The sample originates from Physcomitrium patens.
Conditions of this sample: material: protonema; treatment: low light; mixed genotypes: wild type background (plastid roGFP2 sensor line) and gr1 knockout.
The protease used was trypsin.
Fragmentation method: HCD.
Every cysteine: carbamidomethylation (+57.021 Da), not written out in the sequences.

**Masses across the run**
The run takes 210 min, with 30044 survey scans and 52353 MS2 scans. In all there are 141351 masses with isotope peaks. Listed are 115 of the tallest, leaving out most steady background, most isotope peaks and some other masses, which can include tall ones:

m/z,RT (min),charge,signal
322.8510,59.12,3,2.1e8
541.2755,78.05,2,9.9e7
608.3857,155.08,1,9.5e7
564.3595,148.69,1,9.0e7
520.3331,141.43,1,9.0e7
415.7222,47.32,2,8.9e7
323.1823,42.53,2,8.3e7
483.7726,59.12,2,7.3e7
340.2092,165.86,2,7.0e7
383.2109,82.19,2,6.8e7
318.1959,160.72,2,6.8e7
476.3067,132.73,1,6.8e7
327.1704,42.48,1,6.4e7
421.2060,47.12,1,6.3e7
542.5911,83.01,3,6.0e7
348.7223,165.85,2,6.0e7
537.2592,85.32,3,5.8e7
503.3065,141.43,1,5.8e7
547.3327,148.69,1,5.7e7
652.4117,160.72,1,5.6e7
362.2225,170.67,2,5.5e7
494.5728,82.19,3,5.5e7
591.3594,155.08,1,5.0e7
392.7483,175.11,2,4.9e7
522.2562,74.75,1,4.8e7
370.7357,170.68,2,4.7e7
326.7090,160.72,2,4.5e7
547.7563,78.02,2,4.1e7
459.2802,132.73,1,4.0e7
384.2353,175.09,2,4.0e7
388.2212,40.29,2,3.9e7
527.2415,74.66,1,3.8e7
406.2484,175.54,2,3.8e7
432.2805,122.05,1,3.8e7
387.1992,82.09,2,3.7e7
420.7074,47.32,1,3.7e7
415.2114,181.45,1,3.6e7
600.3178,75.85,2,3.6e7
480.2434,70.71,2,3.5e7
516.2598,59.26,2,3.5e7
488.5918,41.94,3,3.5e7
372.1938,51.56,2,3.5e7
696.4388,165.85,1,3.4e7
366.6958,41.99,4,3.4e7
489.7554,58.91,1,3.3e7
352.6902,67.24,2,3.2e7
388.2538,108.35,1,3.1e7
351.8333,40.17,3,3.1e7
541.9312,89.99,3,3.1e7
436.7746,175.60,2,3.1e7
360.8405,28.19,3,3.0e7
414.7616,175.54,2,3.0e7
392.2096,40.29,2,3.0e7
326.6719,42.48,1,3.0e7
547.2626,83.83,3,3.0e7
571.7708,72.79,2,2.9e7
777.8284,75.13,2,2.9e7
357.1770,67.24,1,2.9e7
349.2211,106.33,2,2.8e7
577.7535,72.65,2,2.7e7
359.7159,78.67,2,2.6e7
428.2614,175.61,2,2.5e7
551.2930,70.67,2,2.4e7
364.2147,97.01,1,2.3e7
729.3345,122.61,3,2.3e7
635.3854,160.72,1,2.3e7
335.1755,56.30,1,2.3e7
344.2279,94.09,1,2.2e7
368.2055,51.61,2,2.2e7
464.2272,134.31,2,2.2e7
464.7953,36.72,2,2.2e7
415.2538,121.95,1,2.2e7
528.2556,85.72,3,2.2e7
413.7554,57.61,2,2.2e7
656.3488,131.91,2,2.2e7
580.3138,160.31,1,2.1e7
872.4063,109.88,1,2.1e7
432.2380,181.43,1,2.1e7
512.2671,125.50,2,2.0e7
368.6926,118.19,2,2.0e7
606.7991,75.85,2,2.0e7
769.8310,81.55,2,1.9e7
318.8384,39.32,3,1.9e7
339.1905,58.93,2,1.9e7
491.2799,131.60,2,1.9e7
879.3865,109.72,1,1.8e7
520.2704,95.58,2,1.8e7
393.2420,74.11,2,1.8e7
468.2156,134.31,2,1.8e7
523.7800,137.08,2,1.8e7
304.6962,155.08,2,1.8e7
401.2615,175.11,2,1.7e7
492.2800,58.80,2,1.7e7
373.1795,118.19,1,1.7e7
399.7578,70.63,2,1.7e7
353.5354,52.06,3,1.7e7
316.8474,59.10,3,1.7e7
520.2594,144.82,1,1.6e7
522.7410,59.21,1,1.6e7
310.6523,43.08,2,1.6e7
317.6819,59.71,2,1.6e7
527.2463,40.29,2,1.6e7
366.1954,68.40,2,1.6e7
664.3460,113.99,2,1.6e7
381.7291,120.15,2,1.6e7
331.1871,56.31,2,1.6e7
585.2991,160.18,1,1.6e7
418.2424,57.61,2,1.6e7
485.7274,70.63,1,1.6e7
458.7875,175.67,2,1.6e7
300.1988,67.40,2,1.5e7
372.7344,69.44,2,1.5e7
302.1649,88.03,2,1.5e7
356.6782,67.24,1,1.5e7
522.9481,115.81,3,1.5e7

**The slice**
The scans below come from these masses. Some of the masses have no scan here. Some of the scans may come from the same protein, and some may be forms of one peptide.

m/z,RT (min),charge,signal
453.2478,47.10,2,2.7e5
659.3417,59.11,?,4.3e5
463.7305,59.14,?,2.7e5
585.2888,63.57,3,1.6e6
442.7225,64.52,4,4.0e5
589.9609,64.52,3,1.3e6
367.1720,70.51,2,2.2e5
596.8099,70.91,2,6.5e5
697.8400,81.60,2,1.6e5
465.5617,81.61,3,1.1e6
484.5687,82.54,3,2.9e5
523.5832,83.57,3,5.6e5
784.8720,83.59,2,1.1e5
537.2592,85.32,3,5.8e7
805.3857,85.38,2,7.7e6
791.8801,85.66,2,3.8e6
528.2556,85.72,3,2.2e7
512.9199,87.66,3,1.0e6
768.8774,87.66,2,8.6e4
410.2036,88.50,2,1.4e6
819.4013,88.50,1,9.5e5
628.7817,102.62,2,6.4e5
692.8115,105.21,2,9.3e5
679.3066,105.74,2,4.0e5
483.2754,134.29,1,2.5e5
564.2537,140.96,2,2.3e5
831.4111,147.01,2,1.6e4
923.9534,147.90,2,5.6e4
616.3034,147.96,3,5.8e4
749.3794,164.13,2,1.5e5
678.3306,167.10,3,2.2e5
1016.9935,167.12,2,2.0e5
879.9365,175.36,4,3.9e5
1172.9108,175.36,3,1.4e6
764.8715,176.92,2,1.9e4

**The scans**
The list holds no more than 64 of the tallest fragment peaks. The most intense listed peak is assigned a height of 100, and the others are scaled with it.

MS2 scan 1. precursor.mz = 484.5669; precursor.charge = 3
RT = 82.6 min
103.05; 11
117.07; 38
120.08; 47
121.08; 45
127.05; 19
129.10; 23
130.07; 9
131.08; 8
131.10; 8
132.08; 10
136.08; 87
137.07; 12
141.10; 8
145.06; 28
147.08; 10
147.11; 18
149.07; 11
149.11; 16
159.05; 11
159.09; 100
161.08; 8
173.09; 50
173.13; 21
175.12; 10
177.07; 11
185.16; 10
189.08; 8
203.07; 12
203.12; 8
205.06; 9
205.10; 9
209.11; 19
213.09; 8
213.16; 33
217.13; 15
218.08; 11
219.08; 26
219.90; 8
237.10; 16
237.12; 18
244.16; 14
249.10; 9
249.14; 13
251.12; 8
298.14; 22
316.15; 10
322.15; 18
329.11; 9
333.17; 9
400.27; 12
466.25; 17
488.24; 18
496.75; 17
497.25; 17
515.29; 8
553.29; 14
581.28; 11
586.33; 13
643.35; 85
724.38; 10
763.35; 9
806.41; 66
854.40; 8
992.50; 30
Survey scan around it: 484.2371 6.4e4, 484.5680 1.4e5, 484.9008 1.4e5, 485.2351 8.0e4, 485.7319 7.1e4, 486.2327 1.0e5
Candidate peptides:
#1 GSDSIWYGADRPK - 99%
Fragment assignments:
117.07: a2
127.05: b2-H2O
129.10: y1-H2O
136.08: immonium Y
145.06: b2
147.11: y1
159.09: immonium W
203.07: int(SD)
244.16: y2
298.14: int(DSI-H2O)
316.15: int(DSI)
329.11: b4-H2O
400.27: y3
488.24: y8-NH3 2+
496.75: y8 2+
497.25: y8 2+ 13C
515.29: y4
553.29: y9 2+
586.33: y5
643.35: y6
806.41: y7
992.50: y8

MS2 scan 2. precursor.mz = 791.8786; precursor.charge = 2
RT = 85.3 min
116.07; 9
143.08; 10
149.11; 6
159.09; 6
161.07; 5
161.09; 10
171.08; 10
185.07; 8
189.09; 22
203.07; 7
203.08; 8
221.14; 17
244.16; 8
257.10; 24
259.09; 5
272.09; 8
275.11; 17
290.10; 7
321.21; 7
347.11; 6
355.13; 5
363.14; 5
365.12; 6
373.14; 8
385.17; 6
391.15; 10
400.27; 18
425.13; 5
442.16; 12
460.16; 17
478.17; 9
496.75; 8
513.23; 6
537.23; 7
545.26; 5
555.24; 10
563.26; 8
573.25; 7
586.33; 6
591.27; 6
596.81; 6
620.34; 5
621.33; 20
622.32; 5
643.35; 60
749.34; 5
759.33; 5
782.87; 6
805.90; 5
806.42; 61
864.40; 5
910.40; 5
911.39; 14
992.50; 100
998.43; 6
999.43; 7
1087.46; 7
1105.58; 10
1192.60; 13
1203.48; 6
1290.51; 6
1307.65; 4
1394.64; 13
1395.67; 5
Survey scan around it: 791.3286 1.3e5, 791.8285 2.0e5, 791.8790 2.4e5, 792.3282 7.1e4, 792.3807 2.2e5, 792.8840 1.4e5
Candidate peptides:
#1 STSDSIWYGADRPK - 99%
Fragment assignments:
159.09: immonium W
161.09: a2
171.08: b2-H2O
189.09: b2
203.07: int(SD)
244.16: y2
272.09: int(SDS-H2O)
290.10: int(SDS)
373.14: b4-H2O
391.15: b4
400.27: y3
460.16: b5-H2O
478.17: b5
496.75: y8 2+
573.25: b6-H2O
586.33: y5
591.27: b6
596.81: y10 2+
643.35: y6
759.33: b7-H2O
782.87: precursor-H2O 2+
806.42: y7
992.50: y8
1105.58: y9
1192.60: y10
1307.65: y11
1394.64: y12

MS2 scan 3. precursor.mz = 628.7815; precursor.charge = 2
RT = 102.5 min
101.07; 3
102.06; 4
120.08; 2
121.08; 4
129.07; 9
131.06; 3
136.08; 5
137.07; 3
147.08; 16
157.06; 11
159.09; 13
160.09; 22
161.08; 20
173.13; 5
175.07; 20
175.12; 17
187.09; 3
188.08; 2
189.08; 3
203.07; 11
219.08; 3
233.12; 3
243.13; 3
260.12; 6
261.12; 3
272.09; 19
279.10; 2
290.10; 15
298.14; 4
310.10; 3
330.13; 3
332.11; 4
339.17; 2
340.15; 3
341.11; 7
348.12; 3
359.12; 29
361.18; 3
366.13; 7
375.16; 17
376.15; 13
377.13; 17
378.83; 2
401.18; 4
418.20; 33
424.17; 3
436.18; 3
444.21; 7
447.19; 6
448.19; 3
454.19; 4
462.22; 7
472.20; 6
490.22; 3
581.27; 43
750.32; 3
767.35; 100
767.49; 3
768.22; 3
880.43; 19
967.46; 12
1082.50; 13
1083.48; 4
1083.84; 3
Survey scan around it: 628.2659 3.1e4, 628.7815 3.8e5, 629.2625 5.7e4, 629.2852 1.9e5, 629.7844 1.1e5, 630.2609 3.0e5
Candidate peptides:
#1 SSDSIWYGADR - 99%
Fragment assignments:
101.07: int(GA-CO)
129.07: int(GA)
136.08: immonium Y
147.08: a2
157.06: b2-H2O
159.09: immonium W
175.07: b2
175.12: y1
203.07: int(SD)
272.09: b3-H2O
290.10: b3
359.12: b4-H2O
361.18: y3
377.13: b4
401.18: y4-NH3
418.20: y4
462.22: a5
472.20: b5-H2O
490.22: b5
581.27: y5
750.32: y6-NH3
767.35: y6
880.43: y7
967.46: y8
1082.50: y9

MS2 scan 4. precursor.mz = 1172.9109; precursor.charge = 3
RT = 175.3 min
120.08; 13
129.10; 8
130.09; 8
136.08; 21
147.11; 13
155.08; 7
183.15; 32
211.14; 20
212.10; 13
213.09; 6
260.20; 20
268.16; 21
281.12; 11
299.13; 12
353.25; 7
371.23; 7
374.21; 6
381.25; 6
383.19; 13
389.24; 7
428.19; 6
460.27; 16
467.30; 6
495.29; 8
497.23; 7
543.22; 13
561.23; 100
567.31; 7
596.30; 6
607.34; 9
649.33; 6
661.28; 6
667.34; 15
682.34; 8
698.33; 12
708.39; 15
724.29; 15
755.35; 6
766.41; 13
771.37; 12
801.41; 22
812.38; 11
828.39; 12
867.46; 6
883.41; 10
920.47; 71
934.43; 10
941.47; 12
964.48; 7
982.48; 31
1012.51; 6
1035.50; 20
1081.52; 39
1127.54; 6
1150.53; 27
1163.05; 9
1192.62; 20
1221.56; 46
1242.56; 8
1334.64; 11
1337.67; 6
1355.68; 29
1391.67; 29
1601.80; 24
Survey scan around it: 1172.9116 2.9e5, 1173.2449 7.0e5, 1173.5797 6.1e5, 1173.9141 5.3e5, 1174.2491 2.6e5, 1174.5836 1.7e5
Candidate peptides:
#1 VAGGPLGDVTDPIYPGGSFDPLGLADDPDTFAELK - 99%
Fragment assignments:
120.08: immonium F
129.10: y1-H2O
130.09: y1-NH3
136.08: immonium Y
147.11: y1
155.08: int(GP)
183.15: int(PL-CO)
211.14: int(PL)
212.10: int(GGP)
213.09: int(DP)
260.20: y2
268.16: int(GPL)
299.13: int(PGGS)
371.23: y3-H2O
374.21: int(PIY)
381.25: int(PLGL)
383.19: int(PLGD)
389.24: y3
460.27: y4
467.30: a6
495.29: b6
561.23: int(PGGSFD)
567.31: int(PLGLAD)
607.34: y5
649.33: b8-H2O
661.28: int(PDTFAE)
667.34: b8
708.39: y6
766.41: b9
801.41: y15 2+
867.46: b10
920.47: y8
964.48: b11-H2O
982.48: b11
1035.50: y9
1081.52: y21 2+
1150.53: y10
1163.05: y22 2+
1192.62: b13
1221.56: y11
1334.64: y12
1337.67: b14-H2O
1355.68: b14
1391.67: y13
1601.80: y15

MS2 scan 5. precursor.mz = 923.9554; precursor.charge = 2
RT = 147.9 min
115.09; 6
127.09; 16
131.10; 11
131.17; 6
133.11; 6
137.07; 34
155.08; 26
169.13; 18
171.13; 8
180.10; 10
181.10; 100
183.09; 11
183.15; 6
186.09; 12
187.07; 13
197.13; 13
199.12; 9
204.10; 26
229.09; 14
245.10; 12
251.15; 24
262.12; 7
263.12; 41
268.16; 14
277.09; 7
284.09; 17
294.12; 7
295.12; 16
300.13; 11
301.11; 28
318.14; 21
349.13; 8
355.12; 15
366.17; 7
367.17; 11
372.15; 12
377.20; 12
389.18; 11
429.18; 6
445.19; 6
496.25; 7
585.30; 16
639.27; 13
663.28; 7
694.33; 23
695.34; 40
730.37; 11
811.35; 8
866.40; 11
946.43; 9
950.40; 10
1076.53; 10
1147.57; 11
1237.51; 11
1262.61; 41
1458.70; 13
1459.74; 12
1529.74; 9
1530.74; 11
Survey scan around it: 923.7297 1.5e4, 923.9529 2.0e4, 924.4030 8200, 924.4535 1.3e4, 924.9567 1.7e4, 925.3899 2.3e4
Candidate peptides:
#1 GPLENLSDHLADPVANNA - 90%
Fragment assignments:
127.09: a2
137.07: b2-H2O
155.08: b2
186.09: y2-H2O
187.07: y2-NH3
204.10: y2
268.16: b3
300.13: y3-H2O
301.11: y3-NH3
318.14: y3
366.17: int(DHL)
372.15: y4-NH3
389.18: y4
496.25: int(PVANN)
585.30: y6
694.33: b7-NH3
946.43: b9-NH3
1076.53: b10
1147.57: b11
1262.61: b12
1458.70: b14
1529.74: b15
1530.74: b15 13C

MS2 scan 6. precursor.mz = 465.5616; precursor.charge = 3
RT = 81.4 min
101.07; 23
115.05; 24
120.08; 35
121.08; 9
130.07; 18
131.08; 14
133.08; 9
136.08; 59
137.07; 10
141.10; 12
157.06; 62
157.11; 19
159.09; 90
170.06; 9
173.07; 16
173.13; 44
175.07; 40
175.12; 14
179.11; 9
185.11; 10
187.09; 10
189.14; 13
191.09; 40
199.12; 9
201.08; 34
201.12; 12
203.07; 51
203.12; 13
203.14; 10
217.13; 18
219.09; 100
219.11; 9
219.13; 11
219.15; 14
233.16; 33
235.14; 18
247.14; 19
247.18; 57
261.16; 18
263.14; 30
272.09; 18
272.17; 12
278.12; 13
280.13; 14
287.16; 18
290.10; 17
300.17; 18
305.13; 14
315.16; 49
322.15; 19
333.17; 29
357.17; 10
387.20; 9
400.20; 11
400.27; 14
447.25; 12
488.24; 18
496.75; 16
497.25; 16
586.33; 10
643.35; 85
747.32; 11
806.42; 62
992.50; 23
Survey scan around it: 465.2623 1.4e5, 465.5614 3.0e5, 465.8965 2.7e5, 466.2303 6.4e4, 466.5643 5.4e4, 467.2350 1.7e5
Against scan 1, this peptide measures about 57.02 Da lighter. Recurring here: scan 1's y3, y5, y6, y7, y8 and y8 2+.
Candidate peptides:
#1 SDSIWYGADRPK - 99%
Fragment assignments:
136.08: immonium Y
159.09: immonium W
175.07: a2
203.07: b2
272.09: b3-H2O
290.10: b3
387.20: int(SIW)
400.20: int(GADR)
400.27: y3
488.24: y8-NH3 2+
496.75: y8 2+
497.25: y8 2+ 13C
586.33: y5
643.35: y6
806.42: y7
992.50: y8

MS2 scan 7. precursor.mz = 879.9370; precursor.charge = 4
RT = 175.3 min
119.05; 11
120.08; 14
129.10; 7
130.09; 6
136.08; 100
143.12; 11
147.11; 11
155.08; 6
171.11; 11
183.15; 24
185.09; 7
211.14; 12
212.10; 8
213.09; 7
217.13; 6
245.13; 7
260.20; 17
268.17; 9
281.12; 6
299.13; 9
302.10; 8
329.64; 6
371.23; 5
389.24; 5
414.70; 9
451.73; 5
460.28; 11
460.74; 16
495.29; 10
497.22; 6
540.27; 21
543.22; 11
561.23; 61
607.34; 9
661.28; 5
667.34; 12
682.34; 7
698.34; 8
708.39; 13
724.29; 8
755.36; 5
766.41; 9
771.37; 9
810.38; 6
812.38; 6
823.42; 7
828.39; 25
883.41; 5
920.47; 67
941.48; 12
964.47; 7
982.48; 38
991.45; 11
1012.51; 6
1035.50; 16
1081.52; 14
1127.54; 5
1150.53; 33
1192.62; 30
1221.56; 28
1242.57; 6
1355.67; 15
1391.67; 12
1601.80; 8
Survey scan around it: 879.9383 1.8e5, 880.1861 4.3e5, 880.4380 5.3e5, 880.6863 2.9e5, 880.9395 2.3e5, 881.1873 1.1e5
The same neutral mass as scan 4, in a different charge state and at about the same time. The peaks in common include that scan's y6, y8, y9, y10, y11, y13, y15 and y21 2+.
Candidate peptides:
#1 VAGGPLGDVTDPIYPGGSFDPLGLADDPDTFAELK - 99%
Fragment assignments:
120.08: immonium F
129.10: y1-H2O
130.09: y1-NH3
136.08: immonium Y
143.12: a2
147.11: y1
155.08: int(GP)
171.11: b2
183.15: int(PL-CO)
185.09: int(DP-CO)
211.14: int(PL)
212.10: int(GGP)
213.09: int(DP)
260.20: y2
268.17: int(GPL)
299.13: int(PGGS)
302.10: int(ADD)
371.23: y3-H2O
389.24: y3
451.73: y8-H2O 2+
460.28: y4
460.74: y8 2+
495.29: b6
561.23: int(PGGSFD)
607.34: y5
661.28: int(PDTFAE)
667.34: b8
708.39: y6
766.41: b9
823.42: y7
920.47: y8
964.47: b11-H2O
982.48: b11
1035.50: y9
1081.52: y21 2+
1150.53: y10
1192.62: b13
1221.56: y11
1355.67: b14
1391.67: y13
1601.80: y15

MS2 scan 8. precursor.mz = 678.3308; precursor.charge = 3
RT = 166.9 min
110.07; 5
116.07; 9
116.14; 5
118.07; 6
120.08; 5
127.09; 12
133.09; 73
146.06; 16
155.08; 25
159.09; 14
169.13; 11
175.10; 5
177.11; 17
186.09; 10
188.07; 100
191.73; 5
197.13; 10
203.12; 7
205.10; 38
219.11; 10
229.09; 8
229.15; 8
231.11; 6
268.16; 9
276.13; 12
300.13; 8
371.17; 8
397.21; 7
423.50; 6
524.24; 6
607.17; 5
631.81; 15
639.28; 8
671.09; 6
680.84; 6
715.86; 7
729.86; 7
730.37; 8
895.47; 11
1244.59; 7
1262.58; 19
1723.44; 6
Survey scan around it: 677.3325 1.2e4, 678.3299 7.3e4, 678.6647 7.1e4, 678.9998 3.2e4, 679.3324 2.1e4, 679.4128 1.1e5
Candidate peptides:
#1 GPLENLSDHLADPVANNAW - 90%
Fragment assignments:
110.07: immonium H
127.09: a2
155.08: b2
159.09: immonium W
205.10: y1
268.16: b3
276.13: y2
300.13: int(ANN)
371.17: int(ANNA)
397.21: b4
631.81: b12 2+
729.86: b14 2+
730.37: b14 2+ 13C
1244.59: b12-H2O

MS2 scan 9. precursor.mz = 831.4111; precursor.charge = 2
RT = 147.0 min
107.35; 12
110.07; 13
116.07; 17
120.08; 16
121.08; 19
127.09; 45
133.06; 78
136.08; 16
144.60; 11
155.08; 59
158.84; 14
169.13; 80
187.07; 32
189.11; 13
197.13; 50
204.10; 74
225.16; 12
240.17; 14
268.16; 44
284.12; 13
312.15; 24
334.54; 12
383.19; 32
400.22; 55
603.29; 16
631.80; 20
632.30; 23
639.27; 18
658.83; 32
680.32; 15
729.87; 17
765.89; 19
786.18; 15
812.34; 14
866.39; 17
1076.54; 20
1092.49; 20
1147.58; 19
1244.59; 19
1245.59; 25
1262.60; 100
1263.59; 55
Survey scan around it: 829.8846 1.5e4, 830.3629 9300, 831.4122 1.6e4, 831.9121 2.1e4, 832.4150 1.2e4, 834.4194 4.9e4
Against scan 5, the neutral mass is about 185.09 Da lighter. Recurring here: that scan's b2, b3, b10, b11 and b12. Moved by the same mass: that scan's y6 to 400.22 (y4 here).
Candidate peptides:
#1 GPLENLSDHLADPVAN - 99%
Fragment assignments:
110.07: immonium H
127.09: a2
133.06: y1
155.08: b2
169.13: int(PV-CO)
187.07: y2-NH3
197.13: int(PV)
204.10: y2
240.17: a3
268.16: b3
284.12: int(ADP)
312.15: int(DPV)
383.19: y4-NH3
400.22: y4
631.80: b12 2+
632.30: b12 2+ 13C
680.32: b13 2+
729.87: b14 2+
1076.54: b10
1147.58: b11
1244.59: b12-H2O
1245.59: b12-NH3
1262.60: b12

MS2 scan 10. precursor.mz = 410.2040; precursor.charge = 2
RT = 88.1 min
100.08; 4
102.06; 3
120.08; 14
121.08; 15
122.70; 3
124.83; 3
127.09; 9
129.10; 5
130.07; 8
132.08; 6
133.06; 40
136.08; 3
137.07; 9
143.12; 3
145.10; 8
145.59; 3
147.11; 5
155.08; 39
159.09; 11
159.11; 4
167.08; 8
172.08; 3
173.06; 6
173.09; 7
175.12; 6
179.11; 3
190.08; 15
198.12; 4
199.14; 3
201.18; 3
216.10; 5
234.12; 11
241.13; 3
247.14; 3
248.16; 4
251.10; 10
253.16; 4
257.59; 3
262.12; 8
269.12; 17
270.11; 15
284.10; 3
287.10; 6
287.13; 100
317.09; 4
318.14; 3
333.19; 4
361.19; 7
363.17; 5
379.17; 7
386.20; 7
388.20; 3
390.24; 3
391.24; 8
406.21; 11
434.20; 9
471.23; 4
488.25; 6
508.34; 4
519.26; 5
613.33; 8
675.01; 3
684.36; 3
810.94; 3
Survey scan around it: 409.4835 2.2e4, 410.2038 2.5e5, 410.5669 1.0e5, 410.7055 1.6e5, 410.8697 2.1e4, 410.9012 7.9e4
Candidate peptides:
#1 ATNFVPGN - 95%
Fragment assignments:
120.08: immonium F
133.06: y1
145.10: a2
155.08: b2-H2O
173.06: y2-NH3
173.09: b2
190.08: y2
216.10: int(TN)
234.12: int(NF-CO)
247.14: int(FV)
262.12: int(NF)
269.12: b3-H2O
270.11: b3-NH3
287.13: b3
361.19: int(NFV)
363.17: int(TNF)
386.20: y4
406.21: a4
434.20: b4

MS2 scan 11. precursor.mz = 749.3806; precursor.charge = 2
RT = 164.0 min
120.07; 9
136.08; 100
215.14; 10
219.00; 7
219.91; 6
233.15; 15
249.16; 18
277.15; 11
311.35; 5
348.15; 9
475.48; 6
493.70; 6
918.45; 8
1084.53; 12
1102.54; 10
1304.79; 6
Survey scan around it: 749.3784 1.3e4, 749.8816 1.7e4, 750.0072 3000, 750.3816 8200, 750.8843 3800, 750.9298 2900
Candidate peptides:
#1 YLGPLSGETPSYLT - 90%
Fragment assignments:
120.07: y1
136.08: immonium Y
215.14: y2-H2O
233.15: y2
249.16: a2
277.15: b2
348.15: int(PSY)
918.45: b9
1084.53: b11-H2O
1102.54: b11

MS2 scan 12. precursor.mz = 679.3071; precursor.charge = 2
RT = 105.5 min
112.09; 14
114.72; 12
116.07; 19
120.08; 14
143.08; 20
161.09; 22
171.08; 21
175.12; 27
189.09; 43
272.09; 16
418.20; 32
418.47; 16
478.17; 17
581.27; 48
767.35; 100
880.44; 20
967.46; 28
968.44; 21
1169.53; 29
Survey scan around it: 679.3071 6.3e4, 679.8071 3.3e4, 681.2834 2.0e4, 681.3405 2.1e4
Against scan 2, the neutral mass is about 225.14 Da lighter. The peaks in common include that scan's b2 and b5. Shifted by that mass: that scan's y6 to 418.20 (y4 here), y7 to 581.27 (y5 here), y8 to 767.35 (y6 here), y9 to 880.44 (y7 here), y10 to 967.46 (y8 here).
Candidate peptides:
#1 STSDSIWYGADR - 99%
Fragment assignments:
112.09: immonium R-NH3
161.09: a2
171.08: b2-H2O
175.12: y1
189.09: b2
418.20: y4
478.17: b5
581.27: y5
767.35: y6
880.44: y7
967.46: y8
1169.53: y10

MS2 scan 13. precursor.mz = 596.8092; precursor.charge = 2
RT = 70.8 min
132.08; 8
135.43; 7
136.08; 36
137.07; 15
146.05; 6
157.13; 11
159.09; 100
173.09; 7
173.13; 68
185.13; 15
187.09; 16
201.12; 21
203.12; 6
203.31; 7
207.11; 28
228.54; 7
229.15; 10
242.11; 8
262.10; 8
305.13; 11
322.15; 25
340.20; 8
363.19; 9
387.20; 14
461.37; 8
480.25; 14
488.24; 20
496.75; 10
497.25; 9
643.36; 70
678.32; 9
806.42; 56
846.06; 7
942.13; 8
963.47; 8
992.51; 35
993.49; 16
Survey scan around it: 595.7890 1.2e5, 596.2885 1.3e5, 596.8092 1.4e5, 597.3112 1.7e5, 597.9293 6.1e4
Relative to scan 6, this peptide measures about 202.06 Da lighter. The peaks in common include that scan's y6, y7, y8 and y8 2+.
Candidate peptides:
#1 SIWYGADRPK - 60%
Fragment assignments:
136.08: immonium Y
159.09: immonium W
173.13: a2
201.12: b2
387.20: b3
488.24: y8-NH3 2+
496.75: y8 2+
643.36: y6
678.32: b6
806.42: y7
992.51: y8

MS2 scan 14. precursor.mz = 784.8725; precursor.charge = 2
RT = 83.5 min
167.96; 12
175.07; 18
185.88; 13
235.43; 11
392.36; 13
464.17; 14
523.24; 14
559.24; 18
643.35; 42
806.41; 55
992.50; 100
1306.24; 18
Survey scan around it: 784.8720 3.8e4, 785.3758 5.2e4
Relative to scan 6, this peptide measures about 174.07 Da heavier. Recurring here: that scan's y6, y7 and y8. Moved by the same mass: that scan's b3 to 464.17 (b5 here).
Candidate peptides:
#1 SSSDSIWYGADRPK - 90%
Fragment assignments:
175.07: b2
464.17: b5
559.24: b6-H2O
643.35: y6
806.41: y7
992.50: y8

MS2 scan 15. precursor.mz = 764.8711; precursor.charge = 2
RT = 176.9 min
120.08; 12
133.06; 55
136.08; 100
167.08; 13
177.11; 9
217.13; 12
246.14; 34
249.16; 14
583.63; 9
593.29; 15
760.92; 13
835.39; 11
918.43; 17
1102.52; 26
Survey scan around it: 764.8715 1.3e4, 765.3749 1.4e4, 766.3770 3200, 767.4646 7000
Candidate peptides:
#1 FLGPFSGETPSYLN - 90%
Fragment assignments:
120.08: immonium F
133.06: y1
136.08: immonium Y
246.14: y2
593.29: y5
835.39: b8
918.43: b9-H2O
1102.52: b11-H2O

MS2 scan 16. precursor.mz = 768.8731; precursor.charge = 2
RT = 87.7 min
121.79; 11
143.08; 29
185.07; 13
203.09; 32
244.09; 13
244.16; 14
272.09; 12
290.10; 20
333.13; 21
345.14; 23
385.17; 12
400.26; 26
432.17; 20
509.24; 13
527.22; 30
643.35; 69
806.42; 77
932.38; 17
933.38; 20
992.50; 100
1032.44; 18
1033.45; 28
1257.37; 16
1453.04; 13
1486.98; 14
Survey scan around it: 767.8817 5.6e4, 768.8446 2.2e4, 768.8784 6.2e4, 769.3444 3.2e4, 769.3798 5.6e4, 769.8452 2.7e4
Relative to scan 6, the neutral mass is about 142.07 Da heavier. The peaks in common include that scan's y3, y6, y7 and y8. Moved by the same mass: that scan's b2 to 345.14 (b4 here), b3 to 432.17 (b5 here).
Candidate peptides:
#1 AASDSIWYGADRPK - 99%
Fragment assignments:
143.08: b2
244.09: int(GAD)
244.16: y2
272.09: int(SDS-H2O)
290.10: int(SDS)
345.14: b4
400.26: y3
432.17: b5
643.35: y6
806.42: y7
992.50: y8

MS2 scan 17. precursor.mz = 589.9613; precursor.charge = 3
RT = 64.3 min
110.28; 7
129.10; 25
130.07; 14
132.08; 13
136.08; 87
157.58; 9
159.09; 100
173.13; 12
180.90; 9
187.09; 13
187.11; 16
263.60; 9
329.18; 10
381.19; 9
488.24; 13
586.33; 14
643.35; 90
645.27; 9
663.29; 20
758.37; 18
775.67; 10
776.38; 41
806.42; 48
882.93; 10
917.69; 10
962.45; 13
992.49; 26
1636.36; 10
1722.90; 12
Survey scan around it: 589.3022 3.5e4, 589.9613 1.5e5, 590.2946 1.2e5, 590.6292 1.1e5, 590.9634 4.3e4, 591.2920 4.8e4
Relative to scan 14, this peptide measures about 199.13 Da heavier. Recurring here: scan 14's y6, y7 and y8. Shifted by that mass: that scan's b5 to 663.29 (b7 here).
Candidate peptides:
#1 KASSSDSIWYGADRPK - 90%
Fragment assignments:
129.10: y1-H2O
136.08: immonium Y
159.09: immonium W
488.24: y8-NH3 2+
586.33: y5
643.35: y6
645.27: b7-H2O
663.29: b7
758.37: b8-H2O
776.38: b8
806.42: y7
962.45: b9
992.49: y8

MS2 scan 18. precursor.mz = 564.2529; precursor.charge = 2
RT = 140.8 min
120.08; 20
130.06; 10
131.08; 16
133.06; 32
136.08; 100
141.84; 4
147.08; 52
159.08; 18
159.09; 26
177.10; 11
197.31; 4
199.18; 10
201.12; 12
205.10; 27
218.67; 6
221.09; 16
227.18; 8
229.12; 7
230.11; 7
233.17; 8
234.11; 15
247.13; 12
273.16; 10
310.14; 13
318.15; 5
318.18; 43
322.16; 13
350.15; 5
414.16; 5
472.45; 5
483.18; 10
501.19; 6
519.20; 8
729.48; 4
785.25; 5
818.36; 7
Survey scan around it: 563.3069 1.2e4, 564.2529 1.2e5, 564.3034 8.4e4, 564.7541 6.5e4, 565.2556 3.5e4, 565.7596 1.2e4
Candidate peptides:
#1 SAASDSIWYGA - 99%
Fragment assignments:
131.08: a2
136.08: immonium Y
147.08: y2
159.08: b2
159.09: immonium W
201.12: int(SI)
221.09: int(YG)
230.11: b3
310.14: y3
322.16: int(WY-CO)
350.15: int(WY)
414.16: b5-H2O
501.19: b6-H2O
519.20: b6
818.36: b8

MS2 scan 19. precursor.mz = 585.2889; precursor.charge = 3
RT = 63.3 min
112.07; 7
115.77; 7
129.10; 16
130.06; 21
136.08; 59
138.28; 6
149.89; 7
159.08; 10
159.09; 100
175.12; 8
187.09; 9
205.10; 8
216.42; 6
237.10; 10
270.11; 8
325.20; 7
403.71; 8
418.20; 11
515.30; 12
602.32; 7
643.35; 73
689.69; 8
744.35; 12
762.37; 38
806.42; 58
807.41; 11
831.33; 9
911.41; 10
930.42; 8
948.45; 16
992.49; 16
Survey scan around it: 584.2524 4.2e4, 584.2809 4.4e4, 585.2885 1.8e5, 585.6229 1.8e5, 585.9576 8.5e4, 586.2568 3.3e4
Relative to scan 1, the neutral mass is about 302.17 Da heavier. The peaks in common include that scan's y4, y6, y7 and y8.
Candidate peptides:
#1 KSSGSDSIWYGADRPK - 90%
Fragment assignments:
129.10: y1-H2O
136.08: immonium Y
159.09: immonium W
403.71: y7 2+
515.30: y4
643.35: y6
744.35: b8-H2O
762.37: b8
806.42: y7
948.45: b9
992.49: y8

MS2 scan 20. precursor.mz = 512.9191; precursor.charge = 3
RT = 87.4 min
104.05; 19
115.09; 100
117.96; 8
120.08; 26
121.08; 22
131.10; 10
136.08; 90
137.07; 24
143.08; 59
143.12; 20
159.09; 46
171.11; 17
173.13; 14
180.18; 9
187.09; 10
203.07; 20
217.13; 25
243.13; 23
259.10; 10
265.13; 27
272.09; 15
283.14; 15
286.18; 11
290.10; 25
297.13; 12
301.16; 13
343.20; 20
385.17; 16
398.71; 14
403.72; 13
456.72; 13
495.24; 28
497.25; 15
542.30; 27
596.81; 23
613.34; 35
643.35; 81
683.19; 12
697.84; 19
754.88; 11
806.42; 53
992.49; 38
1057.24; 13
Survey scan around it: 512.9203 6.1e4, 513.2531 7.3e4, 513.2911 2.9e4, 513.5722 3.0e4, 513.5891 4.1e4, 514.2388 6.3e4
Same neutral mass as scan 16, in a different charge state and at about the same time. The peaks in common include scan 16's b2, y6, y7 and y8.
Candidate peptides:
#1 AASDSIWYGADRPK - 85%
Fragment assignments:
115.09: a2
136.08: immonium Y
143.08: b2
159.09: immonium W
203.07: int(SD)
290.10: int(SDS)
403.72: y7 2+
596.81: y10 2+
643.35: y6
697.84: y12 2+
806.42: y7
992.49: y8

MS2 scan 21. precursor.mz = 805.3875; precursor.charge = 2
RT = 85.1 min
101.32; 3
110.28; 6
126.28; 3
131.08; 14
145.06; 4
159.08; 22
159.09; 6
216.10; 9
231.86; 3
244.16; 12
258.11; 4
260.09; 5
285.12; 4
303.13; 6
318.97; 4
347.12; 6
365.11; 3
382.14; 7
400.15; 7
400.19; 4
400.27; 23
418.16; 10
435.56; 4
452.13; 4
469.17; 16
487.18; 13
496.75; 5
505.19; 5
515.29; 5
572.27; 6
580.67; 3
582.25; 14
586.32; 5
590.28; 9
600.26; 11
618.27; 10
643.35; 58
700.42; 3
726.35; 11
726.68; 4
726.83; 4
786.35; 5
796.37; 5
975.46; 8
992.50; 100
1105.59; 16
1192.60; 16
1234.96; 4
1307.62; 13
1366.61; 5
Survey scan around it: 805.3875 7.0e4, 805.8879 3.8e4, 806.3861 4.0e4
Against scan 1, the neutral mass is about 158.08 Da heavier. Shared peaks include that scan's y2, y3, y4, y5, y6, y8 and y8 2+.
Candidate peptides:
#1 SAGSDSIWYGADRPK - 99%
Fragment assignments:
131.08: a2
145.06: int(GS)
159.08: b2
159.09: immonium W
216.10: b3
244.16: y2
260.09: int(GSD)
285.12: b4-H2O
303.13: b4
347.12: int(GSDS)
400.15: b5-H2O
400.19: int(GADR)
400.27: y3
418.16: b5
487.18: b6-H2O
496.75: y8 2+
505.19: b6
515.29: y4
586.32: y5
590.28: a7
600.26: b7-H2O
618.27: b7
643.35: y6
726.35: y13 2+
786.35: b8-H2O
796.37: precursor-H2O 2+
975.46: y8-NH3
992.50: y8
1105.59: y9
1192.60: y10
1307.62: y11
1366.61: b13

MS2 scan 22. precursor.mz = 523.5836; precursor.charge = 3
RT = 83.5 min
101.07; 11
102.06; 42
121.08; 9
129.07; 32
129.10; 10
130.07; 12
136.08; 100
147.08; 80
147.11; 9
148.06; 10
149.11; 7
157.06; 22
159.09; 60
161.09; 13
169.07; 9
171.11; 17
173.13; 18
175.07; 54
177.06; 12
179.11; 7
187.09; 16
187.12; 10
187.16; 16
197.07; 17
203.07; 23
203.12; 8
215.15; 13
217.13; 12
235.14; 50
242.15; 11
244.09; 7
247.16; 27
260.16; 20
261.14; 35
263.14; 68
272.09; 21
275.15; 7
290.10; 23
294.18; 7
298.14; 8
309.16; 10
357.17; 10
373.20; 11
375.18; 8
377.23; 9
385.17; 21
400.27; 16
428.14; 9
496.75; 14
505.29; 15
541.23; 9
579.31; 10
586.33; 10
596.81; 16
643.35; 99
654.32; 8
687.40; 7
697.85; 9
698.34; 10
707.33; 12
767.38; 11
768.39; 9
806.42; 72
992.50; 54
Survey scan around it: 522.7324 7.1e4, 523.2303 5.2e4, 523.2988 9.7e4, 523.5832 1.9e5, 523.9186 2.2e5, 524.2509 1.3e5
The same neutral mass as scan 14, in a different charge state and at about the same time. Shared peaks include that scan's b2, y6, y7 and y8.
Candidate peptides:
#1 SSSDSIWYGADRPK - 99%
Fragment assignments:
101.07: int(GA-CO)
129.07: int(GA)
129.10: y1-H2O
136.08: immonium Y
147.08: a2
147.11: y1
157.06: b2-H2O
159.09: immonium W
175.07: b2
203.07: int(SD)
244.09: b3-H2O
272.09: int(SSD-H2O)
290.10: int(SSD)
400.27: y3
496.75: y8 2+
586.33: y5
596.81: y10 2+
643.35: y6
654.32: y11 2+
806.42: y7
992.50: y8

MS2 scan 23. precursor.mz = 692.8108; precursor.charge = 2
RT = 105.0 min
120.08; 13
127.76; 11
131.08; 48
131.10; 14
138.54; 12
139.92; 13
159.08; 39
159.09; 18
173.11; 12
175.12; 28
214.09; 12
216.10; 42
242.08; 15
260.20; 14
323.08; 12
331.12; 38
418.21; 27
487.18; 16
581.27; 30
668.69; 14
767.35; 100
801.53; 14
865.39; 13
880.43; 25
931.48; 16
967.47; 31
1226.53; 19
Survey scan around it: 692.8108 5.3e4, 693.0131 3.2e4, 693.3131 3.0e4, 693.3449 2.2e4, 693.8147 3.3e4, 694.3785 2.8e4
Compared with scan 21, this peptide measures about 225.15 Da lighter. Shared peaks include scan 21's b2 and b3. Moved by the same mass: scan 21's y3 to 175.12 (y1 here), y6 to 418.21 (y4 here), y8 to 767.35 (y6 here), y9 to 880.43 (y7 here), y10 to 967.47 (y8 here).
Candidate peptides:
#1 SAGSDSIWYGADR - 99%
Fragment assignments:
131.08: a2
159.08: b2
159.09: immonium W
175.12: y1
216.10: b3
331.12: int(AGSD)
418.21: y4
487.18: b6-H2O
581.27: y5
767.35: y6
880.43: y7
967.47: y8
1226.53: y11

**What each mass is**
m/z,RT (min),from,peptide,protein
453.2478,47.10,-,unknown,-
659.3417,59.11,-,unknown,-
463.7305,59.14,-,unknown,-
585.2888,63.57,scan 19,KSSGSDSIWYGADRPK,a variant or close relative of PHYPADRAFT_124625
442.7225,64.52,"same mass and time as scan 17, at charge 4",KASSSDSIWYGADRPK,a variant or close relative of PHYPADRAFT_124625
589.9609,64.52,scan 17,KASSSDSIWYGADRPK,a variant or close relative of PHYPADRAFT_124625
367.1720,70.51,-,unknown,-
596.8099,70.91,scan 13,SIWYGADRPK (uncertain),"PHYPADRAFT_124625, if the peptide is right"
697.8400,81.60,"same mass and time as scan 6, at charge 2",SDSIWYGADRPK,PHYPADRAFT_124625
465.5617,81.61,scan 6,SDSIWYGADRPK,PHYPADRAFT_124625
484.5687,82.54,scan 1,GSDSIWYGADRPK,PHYPADRAFT_124625
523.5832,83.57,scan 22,SSSDSIWYGADRPK,a variant or close relative of PHYPADRAFT_124625
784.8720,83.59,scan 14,SSSDSIWYGADRPK,a variant or close relative of PHYPADRAFT_124625
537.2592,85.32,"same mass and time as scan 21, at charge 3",SAGSDSIWYGADRPK,PHYPADRAFT_124625
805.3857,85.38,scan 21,SAGSDSIWYGADRPK,PHYPADRAFT_124625
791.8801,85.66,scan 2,STSDSIWYGADRPK,a variant or close relative of PHYPADRAFT_124625
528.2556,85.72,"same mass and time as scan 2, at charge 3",STSDSIWYGADRPK,a variant or close relative of PHYPADRAFT_124625
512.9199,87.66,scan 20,AASDSIWYGADRPK,a variant or close relative of PHYPADRAFT_124625
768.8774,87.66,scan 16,AASDSIWYGADRPK,a variant or close relative of PHYPADRAFT_124625
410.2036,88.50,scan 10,ATNFVPGN,a variant or close relative of PHYPADRAFT_124625
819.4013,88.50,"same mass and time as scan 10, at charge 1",ATNFVPGN,a variant or close relative of PHYPADRAFT_124625
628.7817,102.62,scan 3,SSDSIWYGADR,a variant or close relative of PHYPADRAFT_124625
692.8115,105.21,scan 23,SAGSDSIWYGADR,PHYPADRAFT_124625
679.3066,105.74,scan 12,STSDSIWYGADR,a variant or close relative of PHYPADRAFT_124625
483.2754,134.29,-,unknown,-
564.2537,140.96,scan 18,SAASDSIWYGA,a variant or close relative of PHYPADRAFT_124625
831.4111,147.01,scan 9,GPLENLSDHLADPVAN,a variant or close relative of PHYPADRAFT_124625
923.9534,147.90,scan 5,GPLENLSDHLADPVANNA,a variant or close relative of PHYPADRAFT_124625
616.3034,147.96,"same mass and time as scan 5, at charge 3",GPLENLSDHLADPVANNA,a variant or close relative of PHYPADRAFT_124625
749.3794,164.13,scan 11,YLGPLSGETPSYLT,a variant or close relative of PHYPADRAFT_124625
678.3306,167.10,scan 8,GPLENLSDHLADPVANNAW,a variant or close relative of PHYPADRAFT_124625
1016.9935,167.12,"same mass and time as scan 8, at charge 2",GPLENLSDHLADPVANNAW,a variant or close relative of PHYPADRAFT_124625
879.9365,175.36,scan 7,VAGGPLGDVTDPIYPGGSFDPLGLADDPDTFAELK,a variant or close relative of PHYPADRAFT_124625
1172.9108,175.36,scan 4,VAGGPLGDVTDPIYPGGSFDPLGLADDPDTFAELK,a variant or close relative of PHYPADRAFT_124625
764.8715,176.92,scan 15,FLGPFSGETPSYLN,PHYPADRAFT_124625

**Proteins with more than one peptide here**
- Scans 1, 2, 3, 4, 5, 6, 7, 8, 9, 10, 11, 12, 14, 15, 16, 17, 18, 19, 20, 21, 22 and 23: 19 peptides of Chlorophyll a-b binding protein, chloroplastic (PHYPADRAFT_124625, P20866) or of its close relatives. Scan 13 may belong here too.